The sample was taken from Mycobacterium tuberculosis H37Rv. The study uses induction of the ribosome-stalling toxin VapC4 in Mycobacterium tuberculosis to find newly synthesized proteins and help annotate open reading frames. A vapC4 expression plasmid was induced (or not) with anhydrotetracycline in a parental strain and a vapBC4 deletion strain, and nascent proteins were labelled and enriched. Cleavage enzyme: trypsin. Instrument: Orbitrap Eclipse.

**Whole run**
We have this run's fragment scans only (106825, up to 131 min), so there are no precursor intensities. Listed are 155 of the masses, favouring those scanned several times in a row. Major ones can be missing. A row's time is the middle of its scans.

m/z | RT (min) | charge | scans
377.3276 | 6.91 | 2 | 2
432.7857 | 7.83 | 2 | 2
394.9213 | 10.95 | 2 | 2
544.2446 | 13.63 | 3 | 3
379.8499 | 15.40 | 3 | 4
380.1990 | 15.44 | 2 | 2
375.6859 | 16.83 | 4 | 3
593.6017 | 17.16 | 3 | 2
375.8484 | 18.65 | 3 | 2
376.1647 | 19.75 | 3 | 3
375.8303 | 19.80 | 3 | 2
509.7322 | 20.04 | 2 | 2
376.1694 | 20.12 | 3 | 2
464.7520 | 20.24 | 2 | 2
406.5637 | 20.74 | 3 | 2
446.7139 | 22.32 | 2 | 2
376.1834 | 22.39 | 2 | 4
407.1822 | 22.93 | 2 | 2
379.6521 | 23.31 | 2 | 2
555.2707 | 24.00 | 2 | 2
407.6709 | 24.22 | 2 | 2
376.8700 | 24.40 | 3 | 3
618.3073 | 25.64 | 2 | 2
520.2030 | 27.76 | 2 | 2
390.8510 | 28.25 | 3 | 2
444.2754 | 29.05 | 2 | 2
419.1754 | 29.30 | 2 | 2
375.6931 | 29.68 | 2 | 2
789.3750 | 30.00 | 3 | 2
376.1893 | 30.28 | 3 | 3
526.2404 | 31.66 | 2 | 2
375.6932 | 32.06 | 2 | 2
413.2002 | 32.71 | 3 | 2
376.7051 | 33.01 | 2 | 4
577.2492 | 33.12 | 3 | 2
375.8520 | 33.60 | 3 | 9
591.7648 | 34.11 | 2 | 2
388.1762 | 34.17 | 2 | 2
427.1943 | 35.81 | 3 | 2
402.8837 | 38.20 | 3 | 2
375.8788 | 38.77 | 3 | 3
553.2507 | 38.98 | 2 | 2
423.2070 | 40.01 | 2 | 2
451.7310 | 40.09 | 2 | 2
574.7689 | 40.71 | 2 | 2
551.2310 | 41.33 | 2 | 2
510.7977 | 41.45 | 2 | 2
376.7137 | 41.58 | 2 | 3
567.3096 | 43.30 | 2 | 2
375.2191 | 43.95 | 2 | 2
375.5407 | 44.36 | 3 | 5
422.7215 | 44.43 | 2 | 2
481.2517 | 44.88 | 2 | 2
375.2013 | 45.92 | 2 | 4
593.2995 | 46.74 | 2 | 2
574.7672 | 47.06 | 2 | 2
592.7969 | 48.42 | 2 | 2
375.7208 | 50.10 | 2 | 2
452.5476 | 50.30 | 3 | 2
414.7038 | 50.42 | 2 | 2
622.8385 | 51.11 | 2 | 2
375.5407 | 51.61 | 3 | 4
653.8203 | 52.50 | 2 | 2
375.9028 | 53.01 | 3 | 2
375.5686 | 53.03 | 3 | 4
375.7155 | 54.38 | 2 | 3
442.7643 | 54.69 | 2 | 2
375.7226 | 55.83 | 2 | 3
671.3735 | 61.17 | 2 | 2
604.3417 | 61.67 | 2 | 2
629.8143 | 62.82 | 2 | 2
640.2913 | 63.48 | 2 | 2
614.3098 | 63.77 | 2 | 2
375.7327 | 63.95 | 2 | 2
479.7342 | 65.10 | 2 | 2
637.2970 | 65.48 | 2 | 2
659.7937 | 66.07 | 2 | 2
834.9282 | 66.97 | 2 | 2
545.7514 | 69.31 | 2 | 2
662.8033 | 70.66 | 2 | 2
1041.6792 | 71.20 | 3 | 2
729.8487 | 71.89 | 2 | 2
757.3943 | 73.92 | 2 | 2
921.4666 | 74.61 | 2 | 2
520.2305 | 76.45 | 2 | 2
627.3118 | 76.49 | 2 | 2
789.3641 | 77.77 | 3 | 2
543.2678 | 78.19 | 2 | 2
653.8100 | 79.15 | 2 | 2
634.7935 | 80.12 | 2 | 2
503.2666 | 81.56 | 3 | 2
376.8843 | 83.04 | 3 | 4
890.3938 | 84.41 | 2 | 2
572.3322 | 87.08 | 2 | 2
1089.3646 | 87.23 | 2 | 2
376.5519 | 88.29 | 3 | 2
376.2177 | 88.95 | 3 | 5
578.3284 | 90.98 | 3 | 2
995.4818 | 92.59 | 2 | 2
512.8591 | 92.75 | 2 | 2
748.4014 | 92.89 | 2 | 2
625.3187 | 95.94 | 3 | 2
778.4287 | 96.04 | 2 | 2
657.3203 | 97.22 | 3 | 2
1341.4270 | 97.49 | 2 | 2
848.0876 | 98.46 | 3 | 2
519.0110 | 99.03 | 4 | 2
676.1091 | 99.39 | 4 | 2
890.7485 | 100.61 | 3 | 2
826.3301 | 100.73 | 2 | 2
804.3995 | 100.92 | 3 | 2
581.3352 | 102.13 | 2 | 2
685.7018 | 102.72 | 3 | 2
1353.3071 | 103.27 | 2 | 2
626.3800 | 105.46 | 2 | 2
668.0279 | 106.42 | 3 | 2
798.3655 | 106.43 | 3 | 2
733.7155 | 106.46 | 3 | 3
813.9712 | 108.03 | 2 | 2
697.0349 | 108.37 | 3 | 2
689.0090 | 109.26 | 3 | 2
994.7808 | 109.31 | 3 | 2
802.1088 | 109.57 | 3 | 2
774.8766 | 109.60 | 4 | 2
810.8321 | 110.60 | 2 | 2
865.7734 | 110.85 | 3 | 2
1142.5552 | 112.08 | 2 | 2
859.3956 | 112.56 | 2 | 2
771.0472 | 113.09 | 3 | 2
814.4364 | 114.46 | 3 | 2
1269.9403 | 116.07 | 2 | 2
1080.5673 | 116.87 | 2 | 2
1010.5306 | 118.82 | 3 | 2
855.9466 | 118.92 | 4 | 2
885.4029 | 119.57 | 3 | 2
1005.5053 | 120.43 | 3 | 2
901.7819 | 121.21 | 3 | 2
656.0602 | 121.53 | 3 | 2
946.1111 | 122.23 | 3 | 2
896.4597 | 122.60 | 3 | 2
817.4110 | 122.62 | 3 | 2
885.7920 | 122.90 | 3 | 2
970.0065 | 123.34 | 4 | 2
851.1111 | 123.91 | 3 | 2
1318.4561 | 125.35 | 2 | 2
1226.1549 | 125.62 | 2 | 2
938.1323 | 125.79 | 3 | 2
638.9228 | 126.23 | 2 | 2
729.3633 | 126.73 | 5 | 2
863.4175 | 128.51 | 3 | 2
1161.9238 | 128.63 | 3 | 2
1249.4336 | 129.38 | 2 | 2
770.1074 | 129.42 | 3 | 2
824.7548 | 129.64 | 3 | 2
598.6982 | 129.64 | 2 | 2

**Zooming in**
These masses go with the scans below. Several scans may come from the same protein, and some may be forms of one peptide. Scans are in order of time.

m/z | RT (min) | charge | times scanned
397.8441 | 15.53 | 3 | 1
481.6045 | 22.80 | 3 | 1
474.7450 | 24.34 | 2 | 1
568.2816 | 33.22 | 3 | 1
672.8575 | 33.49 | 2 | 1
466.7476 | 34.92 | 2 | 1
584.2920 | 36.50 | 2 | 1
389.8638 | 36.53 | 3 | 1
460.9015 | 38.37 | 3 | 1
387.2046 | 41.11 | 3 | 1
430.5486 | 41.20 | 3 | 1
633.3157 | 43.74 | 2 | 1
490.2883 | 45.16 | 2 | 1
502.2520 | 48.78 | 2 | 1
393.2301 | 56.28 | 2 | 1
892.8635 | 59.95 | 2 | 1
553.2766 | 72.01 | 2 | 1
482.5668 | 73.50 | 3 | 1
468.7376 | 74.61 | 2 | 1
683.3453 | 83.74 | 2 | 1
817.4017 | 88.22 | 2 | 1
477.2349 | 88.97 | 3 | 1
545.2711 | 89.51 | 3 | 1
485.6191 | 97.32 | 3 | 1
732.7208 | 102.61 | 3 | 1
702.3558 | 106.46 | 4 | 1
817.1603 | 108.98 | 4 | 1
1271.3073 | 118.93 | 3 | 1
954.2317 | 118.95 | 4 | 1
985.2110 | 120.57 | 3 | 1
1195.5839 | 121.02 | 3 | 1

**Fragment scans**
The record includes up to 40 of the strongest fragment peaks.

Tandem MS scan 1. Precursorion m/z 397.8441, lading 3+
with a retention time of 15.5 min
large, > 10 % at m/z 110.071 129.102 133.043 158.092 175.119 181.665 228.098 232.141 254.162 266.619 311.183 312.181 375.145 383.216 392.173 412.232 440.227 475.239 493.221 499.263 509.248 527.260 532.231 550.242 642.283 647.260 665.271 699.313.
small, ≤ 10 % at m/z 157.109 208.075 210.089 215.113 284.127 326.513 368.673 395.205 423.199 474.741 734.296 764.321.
Ranking: {"RPGESDGTC[Carbamidomethyl]GR": "99%"}
Protein: Glucanase (celA1, Q79G13)
Peaks accounted for:
m/z 133.043: imm. C(cam)
m/z 157.109: y1-H2O
m/z 158.092: y1-NH3
m/z 175.119: y1
m/z 215.113: y2-NH3
m/z 232.141: y2
m/z 254.162: b2
m/z 266.619: y5-H2O 2+
m/z 284.127: int(PGE)
m/z 311.183: b3
m/z 375.145: y3-NH3
m/z 392.173: y3
m/z 412.232: a4
m/z 423.199: b4-NH3
m/z 440.227: b4
m/z 493.221: y4
m/z 499.263: a5
m/z 509.248: b5-H2O
m/z 527.260: b5
m/z 532.231: y5-H2O
m/z 550.242: y5
m/z 642.283: b6
m/z 647.260: y6-H2O
m/z 665.271: y6
m/z 699.313: b7
m/z 734.296: y7-H2O

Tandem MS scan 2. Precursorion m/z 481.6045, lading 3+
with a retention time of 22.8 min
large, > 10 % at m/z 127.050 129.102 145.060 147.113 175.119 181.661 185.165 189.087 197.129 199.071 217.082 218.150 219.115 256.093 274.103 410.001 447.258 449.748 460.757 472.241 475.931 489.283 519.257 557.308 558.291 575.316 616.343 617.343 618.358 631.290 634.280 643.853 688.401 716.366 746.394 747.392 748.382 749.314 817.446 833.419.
Ranking: unknown

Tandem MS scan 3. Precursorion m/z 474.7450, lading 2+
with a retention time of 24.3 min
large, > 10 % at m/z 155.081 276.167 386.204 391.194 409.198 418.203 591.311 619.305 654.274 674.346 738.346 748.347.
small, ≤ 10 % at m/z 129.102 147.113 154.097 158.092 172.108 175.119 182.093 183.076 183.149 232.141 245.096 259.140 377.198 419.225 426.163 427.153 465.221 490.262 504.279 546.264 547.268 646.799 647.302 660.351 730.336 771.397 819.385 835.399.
Ranking: {"LPM[Oxidation]TAGSGAK": "99%"}
Protein: Probable transcriptional regulatory protein (Rv2989, O53238)
Peaks accounted for:
m/z 129.102: y1-H2O
m/z 147.113: y1
m/z 183.149: a2
m/z 386.204: y9-CH4SO 2+
m/z 409.198: y9-H2O 2+
m/z 418.203: y9 2+
m/z 419.225: y5
m/z 490.262: y6
m/z 591.311: y7
m/z 674.346: y8-CH4SO
m/z 738.346: y8
m/z 771.397: y9-CH4SO
m/z 835.399: y9
Looks chimeric with: QAEDIDTR/2 at m/z 474.23, with y1 175.119, y2 276.167, y3 391.194, y4 504.279, y5 619.305, y6 748.347, y7 819.385

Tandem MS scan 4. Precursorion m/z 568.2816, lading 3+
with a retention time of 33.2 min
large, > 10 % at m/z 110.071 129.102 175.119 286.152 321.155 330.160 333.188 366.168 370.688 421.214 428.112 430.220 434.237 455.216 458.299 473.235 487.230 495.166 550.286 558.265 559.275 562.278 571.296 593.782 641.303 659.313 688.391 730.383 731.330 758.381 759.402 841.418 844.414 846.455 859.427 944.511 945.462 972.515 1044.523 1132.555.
Ranking: {"RSENATVTLC[Carbamidomethyl]HTGTR": "99%"}
Protein: Bifunctional protein FolD (folD, P9WG81)
Peaks accounted for:
m/z 110.071: imm. H
m/z 175.119: y1
m/z 286.152: y5 2+
m/z 321.155: b6-H2O 2+
m/z 330.160: b6 2+
m/z 333.188: y3
m/z 366.168: y6 2+
m/z 370.688: b7-H2O 2+
m/z 421.214: b8-H2O 2+
m/z 430.220: b8 2+
m/z 434.237: y4
m/z 473.235: y8 2+
m/z 487.230: b4
m/z 558.265: b5
m/z 562.278: parent-H2O 3+
m/z 571.296: y5
m/z 641.303: b6-H2O
m/z 659.313: b6
m/z 730.383: a7
m/z 731.330: y6
m/z 758.381: b7
m/z 841.418: b8-H2O
m/z 844.414: y7
m/z 859.427: b8
m/z 945.462: y8
m/z 972.515: b9
m/z 1044.523: y9
m/z 1132.555: b10

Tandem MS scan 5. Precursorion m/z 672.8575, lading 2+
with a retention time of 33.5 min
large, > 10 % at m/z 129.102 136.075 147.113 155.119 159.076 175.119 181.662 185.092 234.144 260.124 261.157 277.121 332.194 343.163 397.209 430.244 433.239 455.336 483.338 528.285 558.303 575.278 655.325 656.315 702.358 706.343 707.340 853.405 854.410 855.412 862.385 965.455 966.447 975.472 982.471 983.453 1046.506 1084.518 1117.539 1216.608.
Ranking: {"KVAALC[Carbamidomethyl]GSPSQAR": "99%"}
Protein: Uncharacterized protein (Rv1894c, O07738)
Peaks accounted for:
m/z 175.119: y1
m/z 343.163: y7-NH3 2+
m/z 455.336: a5
m/z 483.338: b5
m/z 558.303: y5
m/z 702.358: y7
m/z 862.385: y8
m/z 975.472: y9
m/z 1046.506: y10
m/z 1117.539: y11
m/z 1216.608: y12
Looks chimeric with: TGTTQFGDTTANK/2 at m/z 671.32, with y1 147.113, b2 159.076, b3 260.124, y2 261.157, y3 332.194, y4 433.239, y7 706.343, y8 853.405

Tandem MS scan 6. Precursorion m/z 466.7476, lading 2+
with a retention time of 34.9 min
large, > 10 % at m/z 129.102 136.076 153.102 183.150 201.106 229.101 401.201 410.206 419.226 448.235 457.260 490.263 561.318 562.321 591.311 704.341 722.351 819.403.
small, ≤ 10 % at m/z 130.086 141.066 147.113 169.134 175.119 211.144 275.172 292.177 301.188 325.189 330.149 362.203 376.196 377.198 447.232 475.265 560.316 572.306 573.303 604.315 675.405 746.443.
Compared with scan 3, this peptide measures about 15.99 Da lighter. The peaks in common include scan 3's y1, y5, y6 and y7. Moved by the same mass, divided by the ion's charge: scan 3's y8 to 722.351, y9 to 819.403, y9 2+ to 410.206.
Ranking: {"LPMTAGSGAK": "99%"}
Protein: Probable transcriptional regulatory protein (Rv2989, O53238)
Peaks accounted for:
m/z 129.102: y1-H2O
m/z 130.086: y1-NH3
m/z 147.113: y1
m/z 183.150: a2
m/z 201.106: int(PM-CO)
m/z 211.144: b2
m/z 229.101: int(PM)
m/z 275.172: y3
m/z 330.149: int(PMT)
m/z 362.203: y4
m/z 401.201: y9-H2O 2+
m/z 410.206: y9 2+
m/z 419.226: y5
m/z 490.263: y6
m/z 573.303: y7-H2O
m/z 591.311: y7
m/z 704.341: y8-H2O
m/z 722.351: y8
m/z 819.403: y9

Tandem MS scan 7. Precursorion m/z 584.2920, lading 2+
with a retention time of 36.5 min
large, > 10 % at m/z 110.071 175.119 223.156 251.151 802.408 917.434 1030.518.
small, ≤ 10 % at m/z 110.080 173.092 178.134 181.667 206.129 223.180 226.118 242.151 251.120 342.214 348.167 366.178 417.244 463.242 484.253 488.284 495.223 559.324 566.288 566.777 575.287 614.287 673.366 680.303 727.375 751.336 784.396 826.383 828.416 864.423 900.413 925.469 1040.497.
Ranking: {"HLDENAALER": "99%"}
Protein: Bifunctional protein FolD (folD, P9WG81)
Peaks accounted for:
m/z 110.071: imm. H
m/z 175.119: y1
m/z 223.156: a2
m/z 251.151: b2
m/z 348.167: b3-H2O
m/z 366.178: b3
m/z 417.244: y3
m/z 488.284: y4
m/z 495.223: b4
m/z 559.324: y5
m/z 575.287: parent-H2O 2+
m/z 673.366: y6
m/z 680.303: b6
m/z 751.336: b7
m/z 784.396: y7-H2O
m/z 802.408: y7
m/z 864.423: b8
m/z 900.413: y8-NH3
m/z 917.434: y8
m/z 1030.518: y9

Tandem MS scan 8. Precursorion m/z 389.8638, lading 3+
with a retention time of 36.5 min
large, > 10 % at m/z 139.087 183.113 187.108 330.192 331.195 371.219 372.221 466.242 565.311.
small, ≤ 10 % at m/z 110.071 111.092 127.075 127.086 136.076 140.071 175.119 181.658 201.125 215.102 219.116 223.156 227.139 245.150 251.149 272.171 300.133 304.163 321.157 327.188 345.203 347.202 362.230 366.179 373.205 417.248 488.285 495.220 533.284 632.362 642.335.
Same neutral mass as scan 7, at another charge and at about the same time. Shared peaks include that scan's b2, b3, b4, y1, y3 and y4.
Ranking: {"HLDENAALER": "90%"}
Protein: Bifunctional protein FolD (folD, P9WG81)
Peaks accounted for:
m/z 110.071: imm. H
m/z 175.119: y1
m/z 223.156: a2
m/z 251.149: b2
m/z 304.163: y2
m/z 366.179: b3
m/z 417.248: y3
m/z 488.285: y4
m/z 495.220: b4

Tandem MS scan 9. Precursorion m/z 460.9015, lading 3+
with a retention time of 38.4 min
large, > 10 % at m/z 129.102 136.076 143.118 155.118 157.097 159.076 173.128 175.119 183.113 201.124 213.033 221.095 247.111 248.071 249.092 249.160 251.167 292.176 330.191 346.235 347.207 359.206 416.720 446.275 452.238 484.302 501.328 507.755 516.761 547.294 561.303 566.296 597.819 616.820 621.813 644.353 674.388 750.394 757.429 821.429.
Ranking: {"DATGESVQVYRR": "90%"}
Protein: Probable transcriptional regulatory protein (Rv2989, O53238)
Peaks accounted for:
m/z 136.076: imm. Y
m/z 159.076: a2
m/z 175.119: y1
m/z 547.294: y9 2+
m/z 597.819: y10 2+

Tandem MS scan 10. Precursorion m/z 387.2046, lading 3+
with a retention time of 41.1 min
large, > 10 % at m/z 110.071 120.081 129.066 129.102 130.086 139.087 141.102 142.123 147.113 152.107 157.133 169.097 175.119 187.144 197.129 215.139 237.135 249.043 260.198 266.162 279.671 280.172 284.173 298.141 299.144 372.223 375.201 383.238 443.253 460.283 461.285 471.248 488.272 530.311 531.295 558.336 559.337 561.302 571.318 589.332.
Ranking: {"RGWAQSVAER": "90%"}
Protein: Probable transcriptional regulatory protein (Rv2989, O53238)
Peaks accounted for:
m/z 175.119: y1
m/z 375.201: y3
m/z 443.253: a4
m/z 471.248: b4
m/z 561.302: y5

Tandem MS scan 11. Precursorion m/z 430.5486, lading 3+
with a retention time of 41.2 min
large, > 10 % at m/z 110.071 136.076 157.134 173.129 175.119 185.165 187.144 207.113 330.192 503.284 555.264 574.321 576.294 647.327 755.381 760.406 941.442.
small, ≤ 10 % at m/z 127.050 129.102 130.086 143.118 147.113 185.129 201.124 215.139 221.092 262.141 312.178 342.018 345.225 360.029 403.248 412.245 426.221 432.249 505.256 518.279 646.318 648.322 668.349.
Ranking: {"[Acetyl]-M[Oxidation]TPAAWAAVASR": "85%"}
Protein: Uncharacterized protein (ERS027661_02684, A0A655A406)
Peaks accounted for:
m/z 175.119: y1
m/z 432.249: y4
m/z 503.284: y5
m/z 574.321: y6
m/z 760.406: y7

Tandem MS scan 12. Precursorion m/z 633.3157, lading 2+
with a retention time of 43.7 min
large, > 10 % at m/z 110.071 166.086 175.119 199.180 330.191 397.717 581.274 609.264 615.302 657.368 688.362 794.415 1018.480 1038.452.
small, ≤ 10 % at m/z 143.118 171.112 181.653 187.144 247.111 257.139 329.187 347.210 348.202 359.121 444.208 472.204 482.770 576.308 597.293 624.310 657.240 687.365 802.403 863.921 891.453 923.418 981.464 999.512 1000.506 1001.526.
Ranking: {"DADGLHPTNLGR": "90%"}
Protein: Bifunctional protein FolD (folD, P9WG81)
Peaks accounted for:
m/z 110.071: imm. H
m/z 143.118: int(GL-CO)
m/z 171.112: int(GL)
m/z 175.119: y1
m/z 329.187: y6 2+
m/z 348.202: int(LHP)
m/z 359.121: b4
m/z 397.717: y7 2+
m/z 444.208: a5
m/z 472.204: b5
m/z 482.770: y9 2+
m/z 609.264: b6
m/z 624.310: parent-H2O 2+
m/z 657.368: y6

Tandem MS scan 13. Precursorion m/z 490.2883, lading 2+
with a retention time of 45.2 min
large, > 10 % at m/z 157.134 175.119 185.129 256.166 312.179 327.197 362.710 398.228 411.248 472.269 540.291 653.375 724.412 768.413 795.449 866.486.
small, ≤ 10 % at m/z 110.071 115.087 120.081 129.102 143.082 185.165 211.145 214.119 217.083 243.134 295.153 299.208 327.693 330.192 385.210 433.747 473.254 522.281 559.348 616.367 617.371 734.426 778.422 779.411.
Ranking: {"LAAALEVHR": "99%"}
Protein: Probable transcriptional regulatory protein (Rv2989, O53238)
Peaks accounted for:
m/z 110.071: imm. H
m/z 115.087: int(AA-CO)
m/z 143.082: int(AA)
m/z 157.134: a2
m/z 175.119: y1
m/z 185.129: b2
m/z 214.119: int(AAA)
m/z 243.134: int(LE)
m/z 256.166: b3
m/z 295.153: y2-NH3
m/z 312.179: y2
m/z 362.710: y6 2+
m/z 385.210: int(AALE)
m/z 398.228: y7 2+
m/z 411.248: y3
m/z 433.747: y8 2+
m/z 522.281: y4-H2O
m/z 540.291: y4
m/z 653.375: y5
m/z 724.412: y6
m/z 778.422: y7-NH3
m/z 795.449: y7
m/z 866.486: y8

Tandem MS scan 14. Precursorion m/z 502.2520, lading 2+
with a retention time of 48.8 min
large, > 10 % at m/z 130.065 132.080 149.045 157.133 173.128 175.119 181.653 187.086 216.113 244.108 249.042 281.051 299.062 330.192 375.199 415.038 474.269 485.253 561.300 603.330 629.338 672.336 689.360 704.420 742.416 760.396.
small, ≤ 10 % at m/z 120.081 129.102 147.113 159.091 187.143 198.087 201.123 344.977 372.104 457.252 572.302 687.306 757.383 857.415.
Compared with scan 10, the neutral mass is about 156.10 Da lighter. Recurring here: that scan's y1, y3 and y5.
Ranking: {"GWAQSVAER": "99%"}
Protein: Probable transcriptional regulatory protein (Rv2989, O53238)
Peaks accounted for:
m/z 159.091: imm. W
m/z 175.119: y1
m/z 216.113: a2
m/z 244.108: b2
m/z 375.199: y3
m/z 474.269: y4
m/z 561.300: y5
m/z 672.336: y6-NH3
m/z 689.360: y6
m/z 760.396: y7

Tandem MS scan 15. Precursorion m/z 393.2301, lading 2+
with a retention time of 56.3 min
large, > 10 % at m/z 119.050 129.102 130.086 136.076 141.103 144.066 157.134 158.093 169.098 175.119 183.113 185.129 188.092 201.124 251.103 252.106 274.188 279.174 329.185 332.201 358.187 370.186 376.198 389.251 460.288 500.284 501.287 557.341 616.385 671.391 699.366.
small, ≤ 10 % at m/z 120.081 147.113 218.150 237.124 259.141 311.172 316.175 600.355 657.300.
Ranking: {"DLPALTR": "95%"}
Protein: Bifunctional protein FolD (folD, P9WG81)
Peaks accounted for:
m/z 141.103: int(PA-CO)
m/z 157.134: int(AL-CO)
m/z 158.093: y1-NH3
m/z 169.098: int(PA)
m/z 175.119: y1
m/z 185.129: int(AL)
m/z 201.124: a2
m/z 259.141: y2-NH3
m/z 279.174: y5 2+
m/z 389.251: y3
m/z 460.288: y4
m/z 557.341: y5

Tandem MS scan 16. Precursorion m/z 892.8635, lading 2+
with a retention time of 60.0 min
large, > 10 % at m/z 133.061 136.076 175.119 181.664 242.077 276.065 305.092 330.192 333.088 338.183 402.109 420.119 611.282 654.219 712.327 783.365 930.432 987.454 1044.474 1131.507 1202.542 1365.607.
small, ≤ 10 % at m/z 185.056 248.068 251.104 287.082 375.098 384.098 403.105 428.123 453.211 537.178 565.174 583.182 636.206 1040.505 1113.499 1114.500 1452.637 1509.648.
Ranking: {"DC[Carbamidomethyl]GSYASGGFATGTDYR": "99%"}
Protein: Glucanase (celA1, Q79G13)
Peaks accounted for:
m/z 136.076: imm. Y
m/z 175.119: y1
m/z 248.068: a2
m/z 251.104: int(SY)
m/z 276.065: b2
m/z 305.092: a3
m/z 333.088: b3
m/z 338.183: y2
m/z 402.109: b4-H2O
m/z 420.119: b4
m/z 453.211: y3
m/z 565.174: b5-H2O
m/z 583.182: b5
m/z 611.282: y5
m/z 636.206: b6-H2O
m/z 654.219: b6
m/z 712.327: y6
m/z 783.365: y7
m/z 930.432: y8
m/z 987.454: y9
m/z 1044.474: y10
m/z 1113.499: y11-H2O
m/z 1114.500: y11-H2O iso1
m/z 1131.507: y11
m/z 1202.542: y12
m/z 1365.607: y13
m/z 1452.637: y14
m/z 1509.648: y15

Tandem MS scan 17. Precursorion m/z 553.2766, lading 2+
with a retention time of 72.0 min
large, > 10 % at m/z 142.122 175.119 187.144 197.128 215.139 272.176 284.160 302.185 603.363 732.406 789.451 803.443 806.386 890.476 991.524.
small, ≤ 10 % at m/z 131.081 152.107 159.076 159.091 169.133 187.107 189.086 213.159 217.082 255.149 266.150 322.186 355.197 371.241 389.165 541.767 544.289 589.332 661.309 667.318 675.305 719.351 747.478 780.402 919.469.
Ranking: {"WLSAEAMAAR": "90%"}
Protein: Glucanase (celA1, Q79G13)
Peaks accounted for:
m/z 159.091: imm. W
m/z 175.119: y1
m/z 272.176: a2
m/z 719.351: y7
m/z 806.386: y8
m/z 919.469: y9
Looks chimeric with: LTSAEPALFR/2 at m/z 552.81, with b2 215.139, y2 322.186, y5 603.363, y6 732.406, y7 803.443, y8 890.476, y9 991.524

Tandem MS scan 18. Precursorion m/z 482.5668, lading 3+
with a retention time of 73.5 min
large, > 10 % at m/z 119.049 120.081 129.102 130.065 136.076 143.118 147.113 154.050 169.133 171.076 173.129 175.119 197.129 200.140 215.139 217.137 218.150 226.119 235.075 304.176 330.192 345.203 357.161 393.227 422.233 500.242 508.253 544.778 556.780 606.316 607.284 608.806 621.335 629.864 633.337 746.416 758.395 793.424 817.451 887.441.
Ranking: {"SM[Oxidation]VPQEHLDFAR": "99%"}
Protein: Uncharacterized protein (Rv1894c, O07738)
Peaks accounted for:
m/z 120.081: imm. F
m/z 171.076: b2-CH4SO
m/z 175.119: y1
m/z 235.075: b2
m/z 393.227: y3
m/z 508.253: y4
m/z 556.780: y9 2+
m/z 606.316: y10 2+
m/z 621.335: y5
m/z 758.395: y6
m/z 887.441: y7

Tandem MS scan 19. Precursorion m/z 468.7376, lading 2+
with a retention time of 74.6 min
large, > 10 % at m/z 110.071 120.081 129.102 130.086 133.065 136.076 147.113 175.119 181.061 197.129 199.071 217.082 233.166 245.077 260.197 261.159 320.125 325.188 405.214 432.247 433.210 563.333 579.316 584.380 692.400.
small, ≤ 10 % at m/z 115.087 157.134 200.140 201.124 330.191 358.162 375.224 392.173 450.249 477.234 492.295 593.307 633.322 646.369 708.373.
Ranking: {"DEIFGDLK": "99%"}
Protein: Bifunctional protein FolD (folD, P9WG81)
Peaks accounted for:
m/z 120.081: imm. F
m/z 129.102: y1-H2O
m/z 130.086: y1-NH3
m/z 147.113: y1
m/z 217.082: a2
m/z 233.166: int(IF-CO)
m/z 245.077: b2
m/z 260.197: y2
m/z 261.159: int(IF)
m/z 320.125: int(FGD)
m/z 358.162: b3
m/z 375.224: y3
m/z 432.247: y4
m/z 433.210: int(IFGD)
m/z 579.316: y5
m/z 692.400: y6

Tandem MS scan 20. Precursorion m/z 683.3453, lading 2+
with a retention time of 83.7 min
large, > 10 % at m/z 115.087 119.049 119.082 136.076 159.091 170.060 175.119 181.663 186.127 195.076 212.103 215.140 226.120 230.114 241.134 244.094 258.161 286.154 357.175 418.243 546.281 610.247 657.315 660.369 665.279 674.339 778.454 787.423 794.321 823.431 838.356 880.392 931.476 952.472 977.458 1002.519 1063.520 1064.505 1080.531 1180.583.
Ranking: {"WVQEYLEATAR": "99%"}
Protein: Uncharacterized protein (Rv1894c, O07738)
Peaks accounted for:
m/z 136.076: imm. Y
m/z 159.091: imm. W
m/z 175.119: y1
m/z 258.161: a2
m/z 286.154: b2
m/z 357.175: int(VQE)
m/z 418.243: y4
m/z 660.369: y6
m/z 674.339: parent-H2O 2+
m/z 823.431: y7
m/z 952.472: y8
m/z 1080.531: y9

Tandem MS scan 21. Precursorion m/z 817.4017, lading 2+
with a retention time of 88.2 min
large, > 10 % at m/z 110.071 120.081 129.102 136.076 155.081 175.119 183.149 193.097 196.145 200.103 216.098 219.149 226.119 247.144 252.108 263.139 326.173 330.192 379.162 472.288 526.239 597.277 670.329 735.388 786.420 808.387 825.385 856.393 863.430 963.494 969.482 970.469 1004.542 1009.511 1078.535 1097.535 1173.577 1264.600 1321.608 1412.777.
Ranking: {"FVSQYAIDLAHNAGQ": "90%"}
Protein: Glucanase (celA1, Q79G13)
Peaks accounted for:
m/z 110.071: imm. H
m/z 120.081: imm. F
m/z 136.076: imm. Y
m/z 219.149: a2
m/z 247.144: b2
m/z 379.162: int(SQY)
m/z 526.239: y5
m/z 597.277: y6
m/z 825.385: y8
m/z 1009.511: y10

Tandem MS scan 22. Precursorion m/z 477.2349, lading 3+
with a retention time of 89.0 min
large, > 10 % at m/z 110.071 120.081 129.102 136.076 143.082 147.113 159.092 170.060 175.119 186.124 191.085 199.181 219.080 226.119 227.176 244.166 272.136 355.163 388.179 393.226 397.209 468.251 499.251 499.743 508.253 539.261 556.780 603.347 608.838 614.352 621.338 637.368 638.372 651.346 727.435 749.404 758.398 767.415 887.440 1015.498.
Against scan 18, the neutral mass is about 16.00 Da lighter. Recurring here: that scan's y1, y3, y4, y5, y6, y7 and y9 2+. Moved by the same mass: that scan's b2 to 219.080.
Ranking: {"SMVPQEHLDFAR": "99%"}
Protein: Uncharacterized protein (Rv1894c, O07738)
Peaks accounted for:
m/z 110.071: imm. H
m/z 120.081: imm. F
m/z 175.119: y1
m/z 191.085: a2
m/z 219.080: b2
m/z 226.119: int(PQ)
m/z 355.163: int(PQE)
m/z 393.226: y3
m/z 499.251: y8-H2O 2+
m/z 499.743: y8-NH3 2+
m/z 508.253: y4
m/z 556.780: y9 2+
m/z 621.338: y5
m/z 758.398: y6
m/z 887.440: y7
m/z 1015.498: y8

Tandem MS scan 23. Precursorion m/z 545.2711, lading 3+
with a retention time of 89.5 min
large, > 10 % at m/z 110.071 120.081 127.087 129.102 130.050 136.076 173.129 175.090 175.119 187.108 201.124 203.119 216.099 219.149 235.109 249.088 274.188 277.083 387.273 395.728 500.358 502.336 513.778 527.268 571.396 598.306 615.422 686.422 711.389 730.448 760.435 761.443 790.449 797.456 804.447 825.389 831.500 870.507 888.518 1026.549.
Ranking: {"FVSQYAIDLAHNAGQ": "60%"}
Protein: Glucanase (celA1, Q79G13), if the peptide is right
Peaks accounted for:
m/z 110.071: imm. H
m/z 120.081: imm. F
m/z 130.050: y1-NH3
m/z 136.076: imm. Y
m/z 219.149: a2
m/z 825.389: y8
Looks chimeric with: AMGTDLLTIR/2 at m/z 545.80, with y1 175.119, y4 502.336, y5 615.422, y6 730.448, y8 888.518

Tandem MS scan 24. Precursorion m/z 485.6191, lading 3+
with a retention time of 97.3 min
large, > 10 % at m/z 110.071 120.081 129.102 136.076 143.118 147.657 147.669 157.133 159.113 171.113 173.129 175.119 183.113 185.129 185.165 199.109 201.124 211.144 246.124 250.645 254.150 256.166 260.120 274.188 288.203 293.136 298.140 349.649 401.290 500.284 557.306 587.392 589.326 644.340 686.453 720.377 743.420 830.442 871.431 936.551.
Ranking: {"GVVIAAISVSGPIDR isolated at M+1": "90%"}
Protein: Probable transcriptional regulatory protein (Rv2989, O53238)
Peaks accounted for:
m/z 129.102: a2
m/z 175.119: y1
m/z 250.645: y4 2+
m/z 256.166: b3
m/z 500.284: y4
m/z 557.306: y5
m/z 644.340: y6
m/z 830.442: y8
m/z 936.551: b11-H2O

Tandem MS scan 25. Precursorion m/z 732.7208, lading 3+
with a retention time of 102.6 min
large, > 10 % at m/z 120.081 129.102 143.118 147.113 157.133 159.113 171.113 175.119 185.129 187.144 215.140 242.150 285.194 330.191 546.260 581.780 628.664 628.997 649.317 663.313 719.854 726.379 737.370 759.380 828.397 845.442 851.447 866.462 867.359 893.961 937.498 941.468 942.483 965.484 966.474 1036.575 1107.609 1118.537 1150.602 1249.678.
Ranking: {"ALGAPPTTATAGAHADAYLWIK": "90%"}
Protein: Glucanase (celA1, Q79G13)
Peaks accounted for:
m/z 129.102: y1-H2O
m/z 147.113: y1
m/z 157.133: a2
m/z 185.129: b2
m/z 242.150: b3
m/z 845.442: y16 2+
m/z 893.961: y17 2+
m/z 942.483: y18 2+

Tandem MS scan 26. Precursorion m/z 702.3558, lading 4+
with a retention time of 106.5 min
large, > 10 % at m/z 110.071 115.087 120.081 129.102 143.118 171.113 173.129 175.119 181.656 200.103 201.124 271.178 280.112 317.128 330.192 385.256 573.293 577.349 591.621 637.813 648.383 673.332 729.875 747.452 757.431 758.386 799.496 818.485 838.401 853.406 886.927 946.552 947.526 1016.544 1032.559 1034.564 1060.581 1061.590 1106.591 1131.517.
Ranking: {"AVGVLHAVAESPC[Carbamidomethyl]GLAELC[Carbamidomethyl]DRTDLPR": "99%"}
Protein: Probable transcriptional regulatory protein (Rv2989, O53238)
Peaks accounted for:
m/z 110.071: imm. H
m/z 143.118: a2
m/z 171.113: b2
m/z 175.119: y1
m/z 385.256: y3
m/z 573.293: y9 2+
m/z 577.349: b6
m/z 591.621: y15 3+
m/z 637.813: y10 2+
m/z 648.383: b7
m/z 673.332: y11 2+
m/z 729.875: y12 2+
m/z 747.452: b8
m/z 757.431: y6
m/z 758.386: y13 2+
m/z 818.485: b9
m/z 838.401: y14 2+
m/z 886.927: y15 2+
m/z 947.526: b10
m/z 1016.544: b11-H2O
m/z 1034.564: b11

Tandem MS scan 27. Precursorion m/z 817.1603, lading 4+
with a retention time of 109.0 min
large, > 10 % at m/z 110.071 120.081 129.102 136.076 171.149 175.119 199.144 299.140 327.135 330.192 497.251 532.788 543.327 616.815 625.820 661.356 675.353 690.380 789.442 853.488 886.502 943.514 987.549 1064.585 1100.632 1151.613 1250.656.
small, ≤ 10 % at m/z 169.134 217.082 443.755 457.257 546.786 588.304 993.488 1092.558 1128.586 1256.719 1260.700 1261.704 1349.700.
Ranking: {"TDDGLVGDVHPDVWELAGHVSPNPGGVGPLTR isolated at M+2": "60%"}
Protein: Bifunctional protein FolD (folD, P9WG81), if the peptide is right
Peaks accounted for:
m/z 110.071: imm. H
m/z 175.119: y1
m/z 217.082: b2
m/z 543.327: y5
m/z 853.488: y9
m/z 1064.585: y11
m/z 1151.613: y12

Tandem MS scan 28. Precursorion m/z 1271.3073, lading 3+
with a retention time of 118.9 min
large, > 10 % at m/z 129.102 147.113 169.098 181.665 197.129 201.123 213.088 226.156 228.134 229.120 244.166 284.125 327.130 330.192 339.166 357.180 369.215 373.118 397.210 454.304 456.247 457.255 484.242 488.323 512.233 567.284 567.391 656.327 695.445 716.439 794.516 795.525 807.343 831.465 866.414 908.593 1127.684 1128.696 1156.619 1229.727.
Ranking: {"DLPADISTATLNETIDELNANPDC[Carbamidomethyl]TGYIVQLPLPK": "90%"}
Protein: Bifunctional protein FolD (folD, P9WG81)
Peaks accounted for:
m/z 129.102: y1-H2O
m/z 147.113: y1
m/z 201.123: a2
m/z 226.156: y2-H2O
m/z 229.120: b2
m/z 244.166: y2
m/z 284.125: int(PAD)
m/z 327.130: int(NPD)
m/z 339.166: int(LNE-H2O)
m/z 357.180: int(LNE)
m/z 369.215: a4
m/z 373.118: int(PDC[Carbamidomethyl])
m/z 397.210: b4
m/z 454.304: y4
m/z 484.242: a5
m/z 512.233: b5
m/z 567.391: y5
m/z 695.445: y6
m/z 794.516: y7
m/z 795.525: y7 iso1
m/z 1127.684: y10
m/z 1128.696: y10 iso1

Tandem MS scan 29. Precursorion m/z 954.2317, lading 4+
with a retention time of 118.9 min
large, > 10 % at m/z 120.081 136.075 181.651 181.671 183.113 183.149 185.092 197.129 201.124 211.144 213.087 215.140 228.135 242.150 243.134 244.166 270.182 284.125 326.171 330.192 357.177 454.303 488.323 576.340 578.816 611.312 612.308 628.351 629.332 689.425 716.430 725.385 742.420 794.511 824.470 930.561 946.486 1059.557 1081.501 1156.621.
Ranking: {"DLPADISTATLNETIDELNANPDC[Carbamidomethyl]TGYIVQLPLPK isolated at M+2": "55%"}
Protein: Bifunctional protein FolD (folD, P9WG81), if the peptide is right
Peaks accounted for:
m/z 136.075: imm. Y
m/z 201.124: a2
m/z 244.166: y2
m/z 326.171: b3
m/z 454.303: y4
m/z 794.511: y7

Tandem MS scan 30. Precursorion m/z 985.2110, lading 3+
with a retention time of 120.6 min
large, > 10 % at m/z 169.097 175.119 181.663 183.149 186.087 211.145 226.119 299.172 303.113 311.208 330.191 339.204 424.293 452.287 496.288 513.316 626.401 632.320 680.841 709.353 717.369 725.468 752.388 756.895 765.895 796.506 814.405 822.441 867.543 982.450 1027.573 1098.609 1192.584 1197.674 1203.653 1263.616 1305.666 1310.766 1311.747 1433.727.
Ranking: {"LGPAITELATHVDDPLLVAC[Carbamidomethyl]AAVLPQLR": "99%"}
Protein: Probable transcriptional regulatory protein (Rv2989, O53238)
Peaks accounted for:
m/z 169.097: int(PA)
m/z 175.119: y1
m/z 183.149: int(PL-CO)
m/z 211.145: int(PL)
m/z 226.119: int(PQ)
m/z 303.113: int(AC[Carbamidomethyl]A)
m/z 311.208: a4
m/z 339.204: b4
m/z 424.293: a5
m/z 452.287: b5
m/z 496.288: y4-NH3
m/z 513.316: y4
m/z 626.401: y5
m/z 717.369: b14 2+
m/z 725.468: y6
m/z 756.895: b15-H2O 2+
m/z 765.895: b15 2+
m/z 796.506: y7
m/z 822.441: b16 2+
m/z 867.543: y8
m/z 1027.573: y9
m/z 1098.609: y10
m/z 1197.674: y11
m/z 1310.766: y12
m/z 1433.727: b14

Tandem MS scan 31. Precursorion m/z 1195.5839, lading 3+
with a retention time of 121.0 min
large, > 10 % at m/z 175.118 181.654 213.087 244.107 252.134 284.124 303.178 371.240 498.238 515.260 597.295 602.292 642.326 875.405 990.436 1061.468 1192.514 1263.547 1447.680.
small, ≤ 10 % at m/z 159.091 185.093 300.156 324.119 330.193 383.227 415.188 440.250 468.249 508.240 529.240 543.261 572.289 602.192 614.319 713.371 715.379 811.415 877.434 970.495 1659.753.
Ranking: {"GWIDAVASGLGSSPATIIVEPDALAMADC[Carbamidomethyl]LSPDQR isolated at M+1": "99%"}
Protein: Glucanase (celA1, Q79G13)
Peaks accounted for:
m/z 159.091: imm. W
m/z 175.118: y1
m/z 185.093: int(SP)
m/z 213.087: int(PD)
m/z 244.107: b2
m/z 284.124: int(PDA)
m/z 300.156: int(IDA)
m/z 303.178: y2
m/z 383.227: int(PATI)
m/z 468.249: int(PDALA)
m/z 498.238: y4-NH3
m/z 515.260: y4
m/z 543.261: b5
m/z 602.292: y5
m/z 642.326: b6
m/z 713.371: b7
m/z 715.379: y6
m/z 875.405: y7
m/z 970.495: b10
m/z 990.436: y8
m/z 1061.468: y9
m/z 1192.514: y10
m/z 1263.547: y11
m/z 1447.680: y13
m/z 1659.753: y15

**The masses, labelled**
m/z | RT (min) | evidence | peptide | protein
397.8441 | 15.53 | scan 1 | RPGESDGTC[Carbamidomethyl]GR | celA1
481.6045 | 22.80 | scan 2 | unknown | -
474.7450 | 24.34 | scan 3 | LPM[Oxidation]TAGSGAK | Probable transcriptional regulatory protein (O53238)
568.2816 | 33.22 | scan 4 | RSENATVTLC[Carbamidomethyl]HTGTR | folD
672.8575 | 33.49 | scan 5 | KVAALC[Carbamidomethyl]GSPSQAR | Uncharacterized protein (O07738)
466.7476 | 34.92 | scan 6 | LPMTAGSGAK | Probable transcriptional regulatory protein (O53238)
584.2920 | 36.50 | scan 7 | HLDENAALER | folD
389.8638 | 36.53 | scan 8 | HLDENAALER | folD
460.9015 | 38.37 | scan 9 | DATGESVQVYRR | Probable transcriptional regulatory protein (O53238)
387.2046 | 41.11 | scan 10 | RGWAQSVAER | Probable transcriptional regulatory protein (O53238)
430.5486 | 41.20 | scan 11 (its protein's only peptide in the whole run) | [Acetyl]-M[Oxidation]TPAAWAAVASR | Uncharacterized protein (A0A655A406) (rests on one peptide)
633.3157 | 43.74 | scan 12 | DADGLHPTNLGR | folD
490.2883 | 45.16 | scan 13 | LAAALEVHR | Probable transcriptional regulatory protein (O53238)
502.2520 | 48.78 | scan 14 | GWAQSVAER | Probable transcriptional regulatory protein (O53238)
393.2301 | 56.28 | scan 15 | DLPALTR | folD
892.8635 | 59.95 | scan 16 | DC[Carbamidomethyl]GSYASGGFATGTDYR | celA1
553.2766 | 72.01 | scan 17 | WLSAEAMAAR | celA1
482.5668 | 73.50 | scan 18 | SM[Oxidation]VPQEHLDFAR | Uncharacterized protein (O07738)
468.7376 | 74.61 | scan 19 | DEIFGDLK | folD
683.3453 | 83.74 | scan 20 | WVQEYLEATAR | Uncharacterized protein (O07738)
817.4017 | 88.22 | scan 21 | FVSQYAIDLAHNAGQ | celA1
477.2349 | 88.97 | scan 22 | SMVPQEHLDFAR | Uncharacterized protein (O07738)
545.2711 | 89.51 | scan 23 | FVSQYAIDLAHNAGQ (uncertain) | celA1, if the peptide is right
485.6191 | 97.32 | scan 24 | GVVIAAISVSGPIDR isolated at M+1 | Probable transcriptional regulatory protein (O53238)
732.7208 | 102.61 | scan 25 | ALGAPPTTATAGAHADAYLWIK | celA1
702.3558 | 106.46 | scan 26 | AVGVLHAVAESPC[Carbamidomethyl]GLAELC[Carbamidomethyl]DRTDLPR | Probable transcriptional regulatory protein (O53238)
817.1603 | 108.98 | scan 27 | TDDGLVGDVHPDVWELAGHVSPNPGGVGPLTR isolated at M+2 (uncertain) | folD, if the peptide is right
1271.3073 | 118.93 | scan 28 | DLPADISTATLNETIDELNANPDC[Carbamidomethyl]TGYIVQLPLPK | folD
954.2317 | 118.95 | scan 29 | DLPADISTATLNETIDELNANPDC[Carbamidomethyl]TGYIVQLPLPK isolated at M+2 (uncertain) | folD, if the peptide is right
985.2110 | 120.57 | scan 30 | LGPAITELATHVDDPLLVAC[Carbamidomethyl]AAVLPQLR | Probable transcriptional regulatory protein (O53238)
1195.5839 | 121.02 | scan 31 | GWIDAVASGLGSSPATIIVEPDALAMADC[Carbamidomethyl]LSPDQR isolated at M+1 | celA1

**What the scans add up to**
- Scans 1, 16, 17, 21, 25 and 31: 6 peptides of Glucanase (celA1, Q79G13). These scans cover residues 168-219, 250-259, 326-358 and 366-380 of its 380 residues. Scan 23 may belong here too.
- Scans 3, 6, 9, 10, 13, 14, 24, 26 and 30: 8 peptides of Probable transcriptional regulatory protein (Rv2989, O53238). These scans cover residues 13-38, 44-52, 64-103, 130-139, 170-179 and 195-209 of its 233 residues.
- Scans 4, 7, 8, 12, 15, 19 and 28: 6 peptides of Bifunctional protein FolD (folD, P9WG81). These scans cover residues 13-20, 68-112, 118-129 and 181-202 of its 281 residues. Scans 27 and 29 may belong here too.
- Scans 5, 18, 20 and 22: 3 peptides of Uncharacterized protein (Rv1894c, O07738). These scans cover residues 91-102, 167-179 and 356-366 of its 376 residues.